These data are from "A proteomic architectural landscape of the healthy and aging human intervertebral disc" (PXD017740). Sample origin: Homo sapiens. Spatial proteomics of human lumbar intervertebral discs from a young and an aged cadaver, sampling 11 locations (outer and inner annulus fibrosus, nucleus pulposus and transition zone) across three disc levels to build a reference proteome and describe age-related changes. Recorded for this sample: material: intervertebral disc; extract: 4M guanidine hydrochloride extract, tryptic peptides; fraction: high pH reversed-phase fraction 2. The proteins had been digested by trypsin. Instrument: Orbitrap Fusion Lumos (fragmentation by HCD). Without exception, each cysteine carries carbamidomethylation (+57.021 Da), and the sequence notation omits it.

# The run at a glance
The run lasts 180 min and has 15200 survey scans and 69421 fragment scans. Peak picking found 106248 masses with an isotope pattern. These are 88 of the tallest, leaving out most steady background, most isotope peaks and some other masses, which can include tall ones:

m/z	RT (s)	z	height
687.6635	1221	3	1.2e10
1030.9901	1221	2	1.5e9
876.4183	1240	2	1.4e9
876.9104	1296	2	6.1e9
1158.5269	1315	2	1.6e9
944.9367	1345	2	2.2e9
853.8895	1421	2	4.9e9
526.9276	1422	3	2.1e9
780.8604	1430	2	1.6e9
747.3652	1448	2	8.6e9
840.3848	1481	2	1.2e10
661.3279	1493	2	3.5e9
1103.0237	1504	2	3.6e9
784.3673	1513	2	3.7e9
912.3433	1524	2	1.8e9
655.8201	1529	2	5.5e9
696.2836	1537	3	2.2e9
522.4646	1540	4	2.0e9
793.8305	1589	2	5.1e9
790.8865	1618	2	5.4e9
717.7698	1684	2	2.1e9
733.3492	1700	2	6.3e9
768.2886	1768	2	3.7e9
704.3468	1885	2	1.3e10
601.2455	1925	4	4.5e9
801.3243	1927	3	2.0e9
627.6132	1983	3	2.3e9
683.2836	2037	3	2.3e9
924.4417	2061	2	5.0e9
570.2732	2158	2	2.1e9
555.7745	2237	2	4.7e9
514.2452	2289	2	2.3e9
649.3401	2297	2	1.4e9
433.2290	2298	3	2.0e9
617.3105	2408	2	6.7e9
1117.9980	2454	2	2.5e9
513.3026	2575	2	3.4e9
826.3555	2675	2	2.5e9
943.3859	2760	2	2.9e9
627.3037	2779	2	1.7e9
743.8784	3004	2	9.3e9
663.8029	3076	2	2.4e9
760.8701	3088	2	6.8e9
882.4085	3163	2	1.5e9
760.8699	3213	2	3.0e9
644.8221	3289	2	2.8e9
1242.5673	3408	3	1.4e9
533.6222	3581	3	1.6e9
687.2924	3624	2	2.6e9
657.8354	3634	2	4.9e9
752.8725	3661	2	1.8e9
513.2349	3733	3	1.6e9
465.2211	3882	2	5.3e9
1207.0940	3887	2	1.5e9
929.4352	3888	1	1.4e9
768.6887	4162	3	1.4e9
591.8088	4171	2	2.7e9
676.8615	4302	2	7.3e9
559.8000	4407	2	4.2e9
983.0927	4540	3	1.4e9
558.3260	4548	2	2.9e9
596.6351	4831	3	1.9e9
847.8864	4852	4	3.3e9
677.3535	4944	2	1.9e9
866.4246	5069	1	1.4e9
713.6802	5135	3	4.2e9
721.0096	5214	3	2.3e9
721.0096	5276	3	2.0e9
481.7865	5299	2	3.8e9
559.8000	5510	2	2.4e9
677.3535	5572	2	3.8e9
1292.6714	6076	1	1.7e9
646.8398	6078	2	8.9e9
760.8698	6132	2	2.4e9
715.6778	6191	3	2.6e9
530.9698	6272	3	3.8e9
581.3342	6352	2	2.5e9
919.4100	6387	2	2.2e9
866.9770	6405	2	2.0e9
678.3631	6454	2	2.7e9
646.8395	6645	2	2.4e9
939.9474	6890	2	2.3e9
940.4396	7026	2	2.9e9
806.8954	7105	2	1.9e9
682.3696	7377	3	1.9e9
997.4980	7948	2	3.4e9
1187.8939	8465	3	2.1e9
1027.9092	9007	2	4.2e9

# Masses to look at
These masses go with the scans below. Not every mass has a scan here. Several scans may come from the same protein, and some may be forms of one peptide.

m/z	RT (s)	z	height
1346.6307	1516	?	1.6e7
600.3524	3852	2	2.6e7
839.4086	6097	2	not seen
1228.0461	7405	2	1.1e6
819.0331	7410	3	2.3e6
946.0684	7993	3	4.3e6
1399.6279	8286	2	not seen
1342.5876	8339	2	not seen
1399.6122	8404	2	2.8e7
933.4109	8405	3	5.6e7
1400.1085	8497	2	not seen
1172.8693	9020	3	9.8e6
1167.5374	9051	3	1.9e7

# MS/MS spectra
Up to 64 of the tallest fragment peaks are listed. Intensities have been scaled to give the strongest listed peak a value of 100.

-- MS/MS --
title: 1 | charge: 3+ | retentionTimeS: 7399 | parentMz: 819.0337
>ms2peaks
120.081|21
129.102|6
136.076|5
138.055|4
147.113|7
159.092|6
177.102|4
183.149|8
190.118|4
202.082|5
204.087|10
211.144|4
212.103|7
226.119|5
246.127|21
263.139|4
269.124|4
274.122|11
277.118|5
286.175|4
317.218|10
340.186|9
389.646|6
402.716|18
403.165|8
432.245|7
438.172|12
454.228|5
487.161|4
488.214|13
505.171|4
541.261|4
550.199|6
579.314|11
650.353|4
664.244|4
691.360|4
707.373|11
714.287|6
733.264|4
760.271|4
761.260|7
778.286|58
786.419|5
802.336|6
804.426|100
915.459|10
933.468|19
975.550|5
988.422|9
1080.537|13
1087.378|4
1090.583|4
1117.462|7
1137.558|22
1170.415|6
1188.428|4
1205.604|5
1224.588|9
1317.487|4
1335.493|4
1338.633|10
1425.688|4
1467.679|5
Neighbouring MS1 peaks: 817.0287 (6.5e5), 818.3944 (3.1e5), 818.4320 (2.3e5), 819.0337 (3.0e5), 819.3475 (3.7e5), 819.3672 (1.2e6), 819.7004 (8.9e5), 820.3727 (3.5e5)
Interpretation: CIEM(ox)GGNPLENSGFEPGAFDGLK, almost certain
From: Biglycan (BGN, P21810)
Fragment matches:
m/z 804.426: y8+
m/z 778.286: b7+
m/z 1137.558: y11+
m/z 246.127: a2+
m/z 120.081: immonium F
m/z 933.468: y9+
m/z 402.716: y8++
m/z 488.214: internal-PGAFD
m/z 1080.537: y10+
m/z 579.314: y5+
m/z 707.373: y7+
m/z 274.122: b2+
m/z 317.218: y3+
m/z 1338.633: y13+
m/z 915.459: y9-H2O+
m/z 340.186: internal-PLE
m/z 988.422: b9+
m/z 1224.588: y12+
m/z 183.149: internal-PL-CO
m/z 403.165: b3+
m/z 212.103: internal-NP
m/z 432.245: y4+
m/z 761.260: b7-NH3+
m/z 147.113: y1+
m/z 1117.462: b10+
m/z 714.287: b7-CH4SO+
m/z 129.102: y1-H2O+
m/z 550.199: b4+
m/z 454.228: internal-NPLE
m/z 202.082: internal-NS
m/z 226.119: internal-PGA
m/z 786.419: y8-H2O+
m/z 1467.679: y14+
m/z 277.118: internal-FE
m/z 269.124: internal-GNP
m/z 650.353: y6+
m/z 664.244: b6+
m/z 211.144: internal-PL
m/z 541.261: internal-PLENS
m/z 760.271: b7-H2O+

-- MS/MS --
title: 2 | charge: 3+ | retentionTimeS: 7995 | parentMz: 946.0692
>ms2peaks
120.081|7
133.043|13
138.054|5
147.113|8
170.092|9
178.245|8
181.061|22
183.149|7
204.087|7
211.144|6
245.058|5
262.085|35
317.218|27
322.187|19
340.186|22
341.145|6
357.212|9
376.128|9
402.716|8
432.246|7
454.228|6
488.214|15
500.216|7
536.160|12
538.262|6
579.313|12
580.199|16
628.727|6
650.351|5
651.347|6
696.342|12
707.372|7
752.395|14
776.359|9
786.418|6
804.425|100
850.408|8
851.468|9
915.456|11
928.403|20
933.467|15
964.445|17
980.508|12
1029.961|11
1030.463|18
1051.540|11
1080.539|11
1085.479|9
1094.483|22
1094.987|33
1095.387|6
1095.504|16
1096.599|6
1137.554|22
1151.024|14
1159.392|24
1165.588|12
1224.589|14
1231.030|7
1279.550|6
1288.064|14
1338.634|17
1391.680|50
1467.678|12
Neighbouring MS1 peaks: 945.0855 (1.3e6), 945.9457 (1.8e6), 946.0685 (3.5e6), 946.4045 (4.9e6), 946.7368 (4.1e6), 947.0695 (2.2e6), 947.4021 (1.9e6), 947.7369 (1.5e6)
Compared with scan 1, the neutral mass is about 381.11 Da heavier. Recurring here: scan 1's y7+, y8+, y8++, y9+, y10+, y11+, y12+ and y13+.
Interpretation: NM(ox)NCIEMGGNPLENSGFEPGAFDGLK plus a sodium ion in place of a proton (+21.982 Da), site not determined, highly likely
From: Biglycan (BGN, P21810)
Fragment matches:
m/z 804.425: y8+
m/z 262.085: b2+
m/z 1094.987: y21++ 13C
m/z 317.218: y3+
m/z 1137.554: y11+
m/z 1094.483: y21++
m/z 1030.463: y20++ 13C
m/z 964.445: y19++
m/z 1338.634: y13+
m/z 933.467: y9+
m/z 488.214: internal-PGAFD
m/z 1224.589: y12+
m/z 1288.064: y24++
m/z 1151.024: y22++
m/z 133.043: immonium C(cam)
m/z 579.313: y5+
m/z 536.160: b4+
m/z 1029.961: y20++
m/z 915.456: y9-H2O+
m/z 1080.539: y10+
m/z 1085.479: y21-H2O++
m/z 376.128: b3+
m/z 402.716: y8++
m/z 147.113: y1+
m/z 850.408: y16++
m/z 120.081: immonium F
m/z 432.246: y4+
m/z 183.149: internal-PL-CO
m/z 707.372: y7+
m/z 786.418: y8-H2O+
m/z 211.144: internal-PL
m/z 1279.550: y24-NH3++
m/z 650.351: y6+
m/z 245.058: b2-NH3+

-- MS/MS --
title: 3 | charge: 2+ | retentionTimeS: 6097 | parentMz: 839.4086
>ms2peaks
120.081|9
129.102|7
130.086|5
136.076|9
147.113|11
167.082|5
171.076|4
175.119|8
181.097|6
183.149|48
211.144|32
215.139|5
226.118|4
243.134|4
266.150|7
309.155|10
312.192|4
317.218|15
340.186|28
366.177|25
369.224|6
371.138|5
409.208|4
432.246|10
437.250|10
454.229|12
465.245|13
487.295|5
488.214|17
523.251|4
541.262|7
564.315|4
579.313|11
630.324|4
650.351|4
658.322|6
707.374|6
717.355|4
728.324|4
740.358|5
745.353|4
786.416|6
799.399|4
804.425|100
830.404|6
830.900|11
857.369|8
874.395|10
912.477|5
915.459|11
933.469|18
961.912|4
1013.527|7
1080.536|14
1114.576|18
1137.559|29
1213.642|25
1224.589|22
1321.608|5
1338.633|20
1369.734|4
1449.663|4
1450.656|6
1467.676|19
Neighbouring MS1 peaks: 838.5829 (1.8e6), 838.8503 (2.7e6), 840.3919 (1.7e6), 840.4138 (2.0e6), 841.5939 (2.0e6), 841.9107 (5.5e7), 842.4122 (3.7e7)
Against scan 1, the neutral mass is about 777.28 Da lighter. The peaks in common include that scan's y7+, y8+, y9+, y10+, y11+, y12+, y13+ and y14+. Moved by the same mass: that scan's b9+ to 211.144 (b2+ here), b10+ to 340.186 (b3+ here).
Interpretation: PLENSGFEPGAFDGLK, almost certain
From: Biglycan (BGN, P21810)
Fragment matches:
m/z 804.425: y8+
m/z 183.149: a2+
m/z 211.144: b2+
m/z 1137.559: y11+
m/z 340.186: b3+
m/z 1224.589: y12+
m/z 1338.633: y13+
m/z 1467.676: y14+
m/z 933.469: y9+
m/z 488.214: internal-PGAFD
m/z 317.218: y3+
m/z 1080.536: y10+
m/z 454.229: b4+
m/z 915.459: y9-H2O+
m/z 579.313: y5+
m/z 147.113: y1+
m/z 830.900: prec-NH3++
m/z 432.246: y4+
m/z 874.395: b8+
m/z 120.081: immonium F
m/z 857.369: b8-NH3+
m/z 129.102: y1-H2O+
m/z 541.262: b5+
m/z 786.416: y8-H2O+
m/z 830.404: prec-H2O++
m/z 1450.656: y14-NH3+
m/z 707.374: y7+
m/z 130.086: y1-NH3+
m/z 215.139: internal-LE-CO
m/z 1321.608: y13-NH3+
m/z 728.324: b7-NH3+
m/z 226.118: internal-PGA
m/z 650.351: y6+
m/z 243.134: internal-LE
m/z 745.353: b7+
m/z 1449.663: y14-H2O+
m/z 523.251: b5-H2O+
m/z 717.355: a7+
m/z 312.192: a3+

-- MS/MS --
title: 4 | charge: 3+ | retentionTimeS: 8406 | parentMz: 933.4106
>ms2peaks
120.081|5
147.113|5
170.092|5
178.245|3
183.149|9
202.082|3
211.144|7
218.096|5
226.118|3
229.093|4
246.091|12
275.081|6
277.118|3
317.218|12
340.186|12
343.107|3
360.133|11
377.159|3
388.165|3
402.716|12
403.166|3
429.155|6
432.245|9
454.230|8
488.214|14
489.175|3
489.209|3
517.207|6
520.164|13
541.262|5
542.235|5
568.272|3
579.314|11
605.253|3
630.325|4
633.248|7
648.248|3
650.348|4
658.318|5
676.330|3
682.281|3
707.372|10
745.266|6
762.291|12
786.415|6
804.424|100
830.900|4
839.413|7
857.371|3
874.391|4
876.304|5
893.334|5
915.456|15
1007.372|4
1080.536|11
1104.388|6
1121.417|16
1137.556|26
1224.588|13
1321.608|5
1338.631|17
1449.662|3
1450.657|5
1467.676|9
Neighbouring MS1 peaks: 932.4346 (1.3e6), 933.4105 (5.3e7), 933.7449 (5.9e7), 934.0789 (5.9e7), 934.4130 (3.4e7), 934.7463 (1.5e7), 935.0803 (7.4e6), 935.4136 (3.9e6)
Against scan 3, this peptide measures about 1120.41 Da heavier. Shared peaks include that scan's y6+, y7+, y8+, y10+, y11+, y12+, y13+ and y14+.
Interpretation: NMNCIEMGGNPLENSGFEPGAFDGLK, almost certain
From: Biglycan (BGN, P21810)
Fragment matches:
m/z 804.424: y8+
m/z 1137.556: y11+
m/z 1338.631: y13+
m/z 1121.417: b10+
m/z 915.456: y9-H2O+
m/z 488.214: internal-PGAFD
m/z 520.164: b4+
m/z 1224.588: y12+
m/z 762.291: b6+
m/z 340.186: internal-PLE
m/z 246.091: b2+
m/z 317.218: y3+
m/z 402.716: y8++
m/z 579.314: y5+
m/z 1080.536: y10+
m/z 360.133: b3+
m/z 707.372: y7+
m/z 1467.676: y14+
m/z 183.149: internal-PL-CO
m/z 432.245: y4+
m/z 454.230: internal-NPLE
m/z 211.144: internal-PL
m/z 633.248: b5+
m/z 839.413: y16++
m/z 1104.388: b10-NH3+
m/z 745.266: b6-NH3+
m/z 786.415: y8-H2O+
m/z 275.081: internal-NC
m/z 517.207: internal-NCIE
m/z 1321.608: y13-NH3+
m/z 120.081: immonium F
m/z 893.334: b7+
m/z 218.096: a2+
m/z 147.113: y1+
m/z 541.262: internal-PLENS
m/z 876.304: b7-NH3+
m/z 1450.657: y14-NH3+
m/z 650.348: y6+
m/z 830.900: y16-NH3++
m/z 229.093: internal-GGN
m/z 1007.372: b9+
m/z 403.166: internal-CIE
m/z 1449.662: y14-H2O+
m/z 388.165: internal-NCI
m/z 277.118: internal-FE
m/z 202.082: internal-NS
m/z 226.118: internal-PGA
m/z 343.107: b3-NH3+
m/z 605.253: a5+

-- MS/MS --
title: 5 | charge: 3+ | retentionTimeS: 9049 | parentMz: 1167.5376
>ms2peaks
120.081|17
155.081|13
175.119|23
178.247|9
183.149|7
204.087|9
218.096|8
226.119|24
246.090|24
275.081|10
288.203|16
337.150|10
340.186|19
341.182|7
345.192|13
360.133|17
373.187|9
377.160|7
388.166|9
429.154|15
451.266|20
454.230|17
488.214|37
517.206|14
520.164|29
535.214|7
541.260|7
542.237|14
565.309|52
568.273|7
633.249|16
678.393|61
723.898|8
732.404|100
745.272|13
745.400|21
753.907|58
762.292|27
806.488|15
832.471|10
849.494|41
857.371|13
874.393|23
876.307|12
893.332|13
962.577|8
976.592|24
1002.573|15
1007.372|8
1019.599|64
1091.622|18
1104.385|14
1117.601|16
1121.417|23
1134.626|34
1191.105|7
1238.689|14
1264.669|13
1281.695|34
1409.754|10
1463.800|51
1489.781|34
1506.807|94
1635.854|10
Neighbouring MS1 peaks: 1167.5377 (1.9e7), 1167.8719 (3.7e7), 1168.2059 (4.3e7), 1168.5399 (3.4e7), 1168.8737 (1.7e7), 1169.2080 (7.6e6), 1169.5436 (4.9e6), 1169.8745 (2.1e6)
Against scan 4, this peptide measures about 702.38 Da heavier. Shared peaks include scan 4's b2+, b3+, b4+, b5+, b6+, b7+, b9+ and b10+. Shifted by that mass: that scan's y1+ to 849.494 (y6+ here), y3+ to 1019.599 (y8+ here), y4+ to 1134.626 (y9+ here), y5+ to 1281.695 (y10+ here), y7+ to 1409.754 (y12+ here).
Interpretation: NMNCIEMGGNPLENSGFEPGAFDGLK(carb)LNYLR, highly likely
From: Biglycan (BGN, P21810)
Fragment matches:
m/z 1506.807: y13+
m/z 1019.599: y8+
m/z 678.393: y5+
m/z 753.907: y13++
m/z 565.309: y4+
m/z 849.494: y6+
m/z 488.214: internal-PGAFD
m/z 1281.695: y10+
m/z 1134.626: y9+
m/z 1489.781: y13-NH3+
m/z 520.164: b4+
m/z 762.292: b6+
m/z 226.119: internal-PGA
m/z 246.090: b2+
m/z 1121.417: b10+
m/z 175.119: y1+
m/z 745.400: y13-NH3++
m/z 451.266: y3+
m/z 340.186: internal-PLE
m/z 360.133: b3+
m/z 120.081: immonium F
m/z 454.230: internal-NPLE
m/z 633.249: b5+
m/z 1117.601: y9-NH3+
m/z 288.203: y2+
m/z 1002.573: y8-NH3+
m/z 517.206: internal-NCIE
m/z 1104.385: b10-NH3+
m/z 893.332: b7+
m/z 745.272: b6-NH3+
m/z 155.081: internal-PG
m/z 1264.669: y10-NH3+
m/z 876.307: b7-NH3+
m/z 1635.854: y14+
m/z 275.081: internal-NC
m/z 1409.754: y12+
m/z 832.471: y6-NH3+
m/z 388.166: internal-NCI
m/z 373.187: internal-PGAF
m/z 218.096: a2+
m/z 962.577: y7+
m/z 1007.372: b9+
m/z 541.260: internal-PLENS

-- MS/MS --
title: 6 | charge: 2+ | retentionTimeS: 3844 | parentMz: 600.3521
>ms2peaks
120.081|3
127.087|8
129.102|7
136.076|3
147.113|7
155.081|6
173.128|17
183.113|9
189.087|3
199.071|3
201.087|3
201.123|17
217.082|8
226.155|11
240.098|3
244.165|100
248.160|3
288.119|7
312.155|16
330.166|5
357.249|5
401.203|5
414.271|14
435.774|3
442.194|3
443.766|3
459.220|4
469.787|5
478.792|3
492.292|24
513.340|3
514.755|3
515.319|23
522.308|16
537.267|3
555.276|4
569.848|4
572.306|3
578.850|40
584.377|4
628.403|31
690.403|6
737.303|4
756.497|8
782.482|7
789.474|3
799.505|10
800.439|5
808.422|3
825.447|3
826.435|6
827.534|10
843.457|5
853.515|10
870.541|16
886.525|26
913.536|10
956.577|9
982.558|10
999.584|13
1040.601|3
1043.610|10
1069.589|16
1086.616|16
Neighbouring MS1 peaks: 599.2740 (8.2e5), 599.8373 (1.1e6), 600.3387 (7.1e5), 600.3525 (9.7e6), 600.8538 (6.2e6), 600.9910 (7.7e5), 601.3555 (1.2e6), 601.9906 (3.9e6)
Interpretation: ISEAK(carb)LTGIPK, highly likely
From: Biglycan (BGN, P21810)
Fragment matches:
m/z 244.165: y2+
m/z 628.403: y6+
m/z 515.319: y5+
m/z 173.128: a2+
m/z 201.123: b2+
m/z 1086.616: y10+
m/z 870.541: y8+
m/z 1069.589: y10-NH3+
m/z 312.155: b3-H2O+
m/z 414.271: y4+
m/z 999.584: y9+
m/z 226.155: y2-H2O+
m/z 853.515: y8-NH3+
m/z 982.558: y9-NH3+
m/z 799.505: y7+
m/z 183.113: b2-H2O+
m/z 217.082: internal-SE
m/z 129.102: y1-H2O+
m/z 288.119: internal-SEA
m/z 147.113: y1+
m/z 782.482: y7-NH3+
m/z 826.435: b8-NH3+
m/z 401.203: b4+
m/z 357.249: y3+
m/z 330.166: b3+
m/z 843.457: b8+
m/z 555.276: b5-NH3+
m/z 459.220: internal-SEAK(carb)
m/z 199.071: internal-SE-H2O
m/z 189.087: internal-SE-CO
m/z 572.306: b5+
m/z 825.447: b8-H2O+
m/z 201.087: internal-EA
m/z 435.774: y8++

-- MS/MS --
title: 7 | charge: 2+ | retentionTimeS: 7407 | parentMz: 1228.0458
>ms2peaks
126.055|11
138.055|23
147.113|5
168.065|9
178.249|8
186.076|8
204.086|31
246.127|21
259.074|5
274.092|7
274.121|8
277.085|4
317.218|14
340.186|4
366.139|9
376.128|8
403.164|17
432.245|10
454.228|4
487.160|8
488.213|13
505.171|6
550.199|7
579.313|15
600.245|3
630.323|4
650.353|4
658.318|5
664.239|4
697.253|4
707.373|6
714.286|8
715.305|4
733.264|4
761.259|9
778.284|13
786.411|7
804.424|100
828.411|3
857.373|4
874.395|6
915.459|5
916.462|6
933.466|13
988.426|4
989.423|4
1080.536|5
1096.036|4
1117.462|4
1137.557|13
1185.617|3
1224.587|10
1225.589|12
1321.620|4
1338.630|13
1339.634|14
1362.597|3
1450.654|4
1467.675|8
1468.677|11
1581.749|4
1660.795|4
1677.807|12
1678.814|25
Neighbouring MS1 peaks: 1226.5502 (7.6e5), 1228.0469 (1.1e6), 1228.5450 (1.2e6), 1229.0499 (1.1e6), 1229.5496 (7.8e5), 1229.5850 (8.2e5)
Same neutral mass as scan 1, in a different charge state and at about the same time. Recurring here: scan 1's y7+, y8+, y9+, y10+, y11+, y12+, y13+ and y14+.
Interpretation: CIEM(ox)GGNPLENSGFEPGAFDGLK, almost certain
From: Biglycan (BGN, P21810)
Fragment matches:
m/z 804.424: y8+
m/z 246.127: a2+
m/z 403.164: b3+
m/z 579.313: y5+
m/z 317.218: y3+
m/z 1339.634: y13+ 13C
m/z 488.213: internal-PGAFD
m/z 1338.630: y13+
m/z 1137.557: y11+
m/z 933.466: y9+
m/z 778.284: b7+
m/z 1225.589: y12+ 13C
m/z 1677.807: y16+
m/z 1468.677: y14+ 13C
m/z 1224.587: y12+
m/z 432.245: y4+
m/z 761.259: b7-NH3+
m/z 274.121: b2+
m/z 376.128: internal-M(ox)GGN
m/z 714.286: b7-CH4SO+
m/z 1467.675: y14+
m/z 550.199: b4+
m/z 786.411: y8-H2O+
m/z 916.462: y9-H2O+ 13C
m/z 707.373: y7+
m/z 915.459: y9-H2O+
m/z 147.113: y1+
m/z 1080.536: y10+
m/z 259.074: internal-EM(ox)-H2O
m/z 989.423: b9+ 13C
m/z 277.085: internal-EM(ox)
m/z 1450.654: y14-NH3+
m/z 1117.462: b10+
m/z 454.228: internal-NPLE
m/z 1660.795: y16-NH3+
m/z 988.426: b9+
m/z 664.239: b6+
m/z 650.353: y6+
m/z 340.186: internal-PLE
m/z 600.245: b6-CH4SO+

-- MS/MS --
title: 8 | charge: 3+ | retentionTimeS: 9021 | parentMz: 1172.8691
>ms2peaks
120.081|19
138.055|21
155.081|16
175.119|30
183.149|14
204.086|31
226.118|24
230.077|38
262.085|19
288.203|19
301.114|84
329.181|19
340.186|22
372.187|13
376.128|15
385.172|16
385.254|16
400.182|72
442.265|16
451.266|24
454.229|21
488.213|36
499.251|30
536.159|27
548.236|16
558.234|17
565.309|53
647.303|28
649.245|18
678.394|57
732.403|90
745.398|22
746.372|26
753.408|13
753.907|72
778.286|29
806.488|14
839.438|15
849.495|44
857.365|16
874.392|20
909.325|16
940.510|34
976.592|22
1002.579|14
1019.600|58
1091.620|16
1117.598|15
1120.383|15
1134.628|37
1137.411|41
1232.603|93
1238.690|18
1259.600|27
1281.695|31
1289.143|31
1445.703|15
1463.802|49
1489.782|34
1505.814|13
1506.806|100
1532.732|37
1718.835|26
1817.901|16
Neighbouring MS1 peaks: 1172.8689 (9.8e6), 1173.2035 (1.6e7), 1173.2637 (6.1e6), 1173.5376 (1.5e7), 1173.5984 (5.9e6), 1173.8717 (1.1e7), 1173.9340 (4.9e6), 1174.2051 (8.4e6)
Compared with scan 5, this peptide measures about 15.99 Da heavier. Shared peaks include scan 5's y4+, y5+, y6+, y8+, y9+, y10+, y13+ and y13++. Shifted by that mass: scan 5's b2+ to 262.085, b3+ to 376.128, b4+ to 536.159, b5+ to 649.245, b6+ to 778.286.
Interpretation: NM(ox)NCIEMGGNPLENSGFEPGAFDGLK(carb)LNYLR, highly likely
From: Biglycan (BGN, P21810)
Fragment matches:
m/z 1506.806: y13+
m/z 753.907: y13++
m/z 1019.600: y8+
m/z 678.394: y5+
m/z 565.309: y4+
m/z 849.495: y6+
m/z 1137.411: b10+
m/z 1134.628: y9+
m/z 488.213: internal-PGAFD
m/z 1489.782: y13-NH3+
m/z 1281.695: y10+
m/z 175.119: y1+
m/z 778.286: b6+
m/z 536.159: b4+
m/z 226.118: internal-PGA
m/z 451.266: y3+
m/z 340.186: internal-PLE
m/z 745.398: y13-NH3++
m/z 454.229: internal-NPLE
m/z 288.203: y2+
m/z 120.081: immonium F
m/z 262.085: b2+
m/z 649.245: b5+
m/z 909.325: b7+
m/z 155.081: internal-PG
m/z 376.128: b3+
m/z 1117.598: y9-NH3+
m/z 1120.383: b10-NH3+
m/z 1002.579: y8-NH3+

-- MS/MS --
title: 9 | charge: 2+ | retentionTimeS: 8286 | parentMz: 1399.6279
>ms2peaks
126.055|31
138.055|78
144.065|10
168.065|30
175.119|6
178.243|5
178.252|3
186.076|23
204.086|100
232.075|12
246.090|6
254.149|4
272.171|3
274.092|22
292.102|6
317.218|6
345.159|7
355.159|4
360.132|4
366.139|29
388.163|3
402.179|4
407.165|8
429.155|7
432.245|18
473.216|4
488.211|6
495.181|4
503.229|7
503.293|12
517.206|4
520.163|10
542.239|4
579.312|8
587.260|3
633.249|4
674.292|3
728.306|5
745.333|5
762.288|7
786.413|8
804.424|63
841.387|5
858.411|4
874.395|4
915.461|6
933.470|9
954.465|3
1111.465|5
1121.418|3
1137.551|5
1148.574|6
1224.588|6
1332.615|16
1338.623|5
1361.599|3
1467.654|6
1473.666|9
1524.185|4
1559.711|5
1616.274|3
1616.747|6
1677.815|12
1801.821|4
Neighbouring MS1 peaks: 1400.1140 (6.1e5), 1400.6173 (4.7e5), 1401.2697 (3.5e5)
The same neutral mass as scan 4, in a different charge state, but 2 min earlier. Shared peaks include that scan's b10+, y3+, y4+, y5+, y8+, y11+, y12+ and y13+.
Interpretation: NMNCIEMGGNPLENSGFEPGAFDGLK, highly likely
From: Biglycan (BGN, P21810)
Fragment matches:
m/z 804.424: y8+
m/z 432.245: y4+
m/z 1677.815: y16+
m/z 520.163: b4+
m/z 933.470: y9+
m/z 786.413: y8-H2O+
m/z 579.312: y5+
m/z 762.288: b6+
m/z 1224.588: y12+
m/z 317.218: y3+
m/z 488.211: internal-PGAFD
m/z 246.090: b2+
m/z 915.461: y9-H2O+
m/z 1338.623: y13+
m/z 1137.551: y11+
m/z 517.206: internal-NCIE
m/z 355.159: internal-EPGA
m/z 360.132: b3+
m/z 633.249: b5+
m/z 1121.418: b10+
m/z 388.163: internal-NCI

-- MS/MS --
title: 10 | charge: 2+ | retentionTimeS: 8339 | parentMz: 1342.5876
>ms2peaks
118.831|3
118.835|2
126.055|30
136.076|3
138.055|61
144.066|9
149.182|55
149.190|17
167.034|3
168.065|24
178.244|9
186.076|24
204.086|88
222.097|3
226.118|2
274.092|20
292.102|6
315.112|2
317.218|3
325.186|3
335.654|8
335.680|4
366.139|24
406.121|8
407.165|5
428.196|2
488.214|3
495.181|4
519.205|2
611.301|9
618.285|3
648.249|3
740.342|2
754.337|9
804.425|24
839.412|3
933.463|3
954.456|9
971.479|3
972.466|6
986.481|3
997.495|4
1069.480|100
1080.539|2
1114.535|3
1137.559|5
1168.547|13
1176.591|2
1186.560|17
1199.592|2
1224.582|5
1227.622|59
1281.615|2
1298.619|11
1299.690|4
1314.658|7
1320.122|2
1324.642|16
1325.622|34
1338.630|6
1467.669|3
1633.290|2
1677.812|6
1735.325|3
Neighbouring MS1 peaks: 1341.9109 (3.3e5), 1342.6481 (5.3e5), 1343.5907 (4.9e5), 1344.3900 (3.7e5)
Relative to scan 4, this peptide measures about 114.05 Da lighter. The peaks in common include scan 4's y3+, y8+, y10+, y11+, y12+, y13+, y14+ and y16++. Shifted by that mass: scan 4's b4+ to 406.121 (b3+ here), b5+ to 519.205 (b4+ here), b6+ to 648.249 (b5+ here).
Interpretation: MNCIEMGGNPLENSGFEPGAFDGLK, highly likely
From: Biglycan (BGN, P21810)
Fragment matches:
m/z 804.425: y8+
m/z 406.121: b3+
m/z 1338.630: y13+
m/z 1677.812: y16+
m/z 1224.582: y12+
m/z 1137.559: y11+
m/z 839.412: y16++
m/z 1467.669: y14+
m/z 933.463: y9+
m/z 317.218: y3+
m/z 648.249: b5+
m/z 1080.539: y10+
m/z 519.205: b4+

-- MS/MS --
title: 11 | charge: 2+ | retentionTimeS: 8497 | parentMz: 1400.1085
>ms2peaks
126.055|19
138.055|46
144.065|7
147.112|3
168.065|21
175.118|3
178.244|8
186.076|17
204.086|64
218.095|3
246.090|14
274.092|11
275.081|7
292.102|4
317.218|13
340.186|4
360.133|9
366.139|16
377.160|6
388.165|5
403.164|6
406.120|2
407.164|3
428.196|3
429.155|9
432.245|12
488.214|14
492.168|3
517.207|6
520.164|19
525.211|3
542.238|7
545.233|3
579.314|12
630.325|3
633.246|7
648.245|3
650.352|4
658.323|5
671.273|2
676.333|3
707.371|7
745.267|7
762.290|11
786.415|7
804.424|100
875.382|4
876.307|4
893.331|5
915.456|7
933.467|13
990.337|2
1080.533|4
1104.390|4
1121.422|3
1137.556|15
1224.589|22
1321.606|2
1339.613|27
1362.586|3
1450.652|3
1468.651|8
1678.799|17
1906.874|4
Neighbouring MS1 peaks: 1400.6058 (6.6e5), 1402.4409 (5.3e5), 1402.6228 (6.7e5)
Compared with scan 9, this peptide measures about 0.96 Da heavier. Shared peaks include scan 9's b10+, y3+, y4+, y5+, y8+, y9+, y11+ and y12+. Moved by the same mass: scan 9's y13+ to 1339.613, y16+ to 1678.799.
Interpretation: NMNCIEMGGNPLEN(deam)SGFEPGAFDGLK, almost certain
From: Biglycan (BGN, P21810)
Fragment matches:
m/z 804.424: y8+
m/z 1339.613: y13+
m/z 1224.589: y12+
m/z 520.164: b4+
m/z 1678.799: y16+
m/z 1137.556: y11+
m/z 488.214: internal-PGAFD
m/z 246.090: b2+
m/z 933.467: y9+
m/z 317.218: y3+
m/z 432.245: y4+
m/z 579.314: y5+
m/z 762.290: b6+
m/z 360.133: b3+
m/z 1468.651: y14+
m/z 915.456: y9-H2O+
m/z 633.246: b5+
m/z 707.371: y7+
m/z 786.415: y8-H2O+
m/z 745.267: b6-NH3+
m/z 275.081: internal-NC
m/z 517.207: internal-NCIE
m/z 403.164: internal-CIE
m/z 893.331: b7+
m/z 388.165: internal-NCI
m/z 1906.874: y19+
m/z 340.186: internal-PLE
m/z 650.352: y6+
m/z 876.307: b7-NH3+
m/z 1080.533: y10+
m/z 1104.390: b10-NH3+
m/z 218.095: a2+
m/z 1121.422: b10+
m/z 147.112: y1+
m/z 1450.652: y14-H2O+
m/z 492.168: a4+
m/z 545.233: internal-PGAFDG
m/z 406.120: internal-MNC
m/z 990.337: b9-NH3+
m/z 1321.606: y13-H2O+

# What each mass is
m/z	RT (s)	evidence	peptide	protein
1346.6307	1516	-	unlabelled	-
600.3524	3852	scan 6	ISEAK(carb)LTGIPK	BGN
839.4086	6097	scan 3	PLENSGFEPGAFDGLK	BGN
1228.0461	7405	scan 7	CIEM(ox)GGNPLENSGFEPGAFDGLK	BGN
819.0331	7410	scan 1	CIEM(ox)GGNPLENSGFEPGAFDGLK	BGN
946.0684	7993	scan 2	NM(ox)NCIEMGGNPLENSGFEPGAFDGLK and a sodium ion in place of a proton (+21.982 Da), position not fixed by the fragments	BGN
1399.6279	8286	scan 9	NMNCIEMGGNPLENSGFEPGAFDGLK	BGN
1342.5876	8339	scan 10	MNCIEMGGNPLENSGFEPGAFDGLK	BGN
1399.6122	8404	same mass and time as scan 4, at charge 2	NMNCIEMGGNPLENSGFEPGAFDGLK	BGN
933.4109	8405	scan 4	NMNCIEMGGNPLENSGFEPGAFDGLK	BGN
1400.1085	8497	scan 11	NMNCIEMGGNPLEN(deam)SGFEPGAFDGLK	BGN
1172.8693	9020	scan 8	NM(ox)NCIEMGGNPLENSGFEPGAFDGLK(carb)LNYLR	BGN
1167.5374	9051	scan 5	NMNCIEMGGNPLENSGFEPGAFDGLK(carb)LNYLR	BGN

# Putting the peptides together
- Scans 1, 2, 3, 4, 5, 6, 7, 8, 9, 10 and 11: 6 peptides of Biglycan (BGN, P21810). These scans cover residues 184-225 of its 368 residues.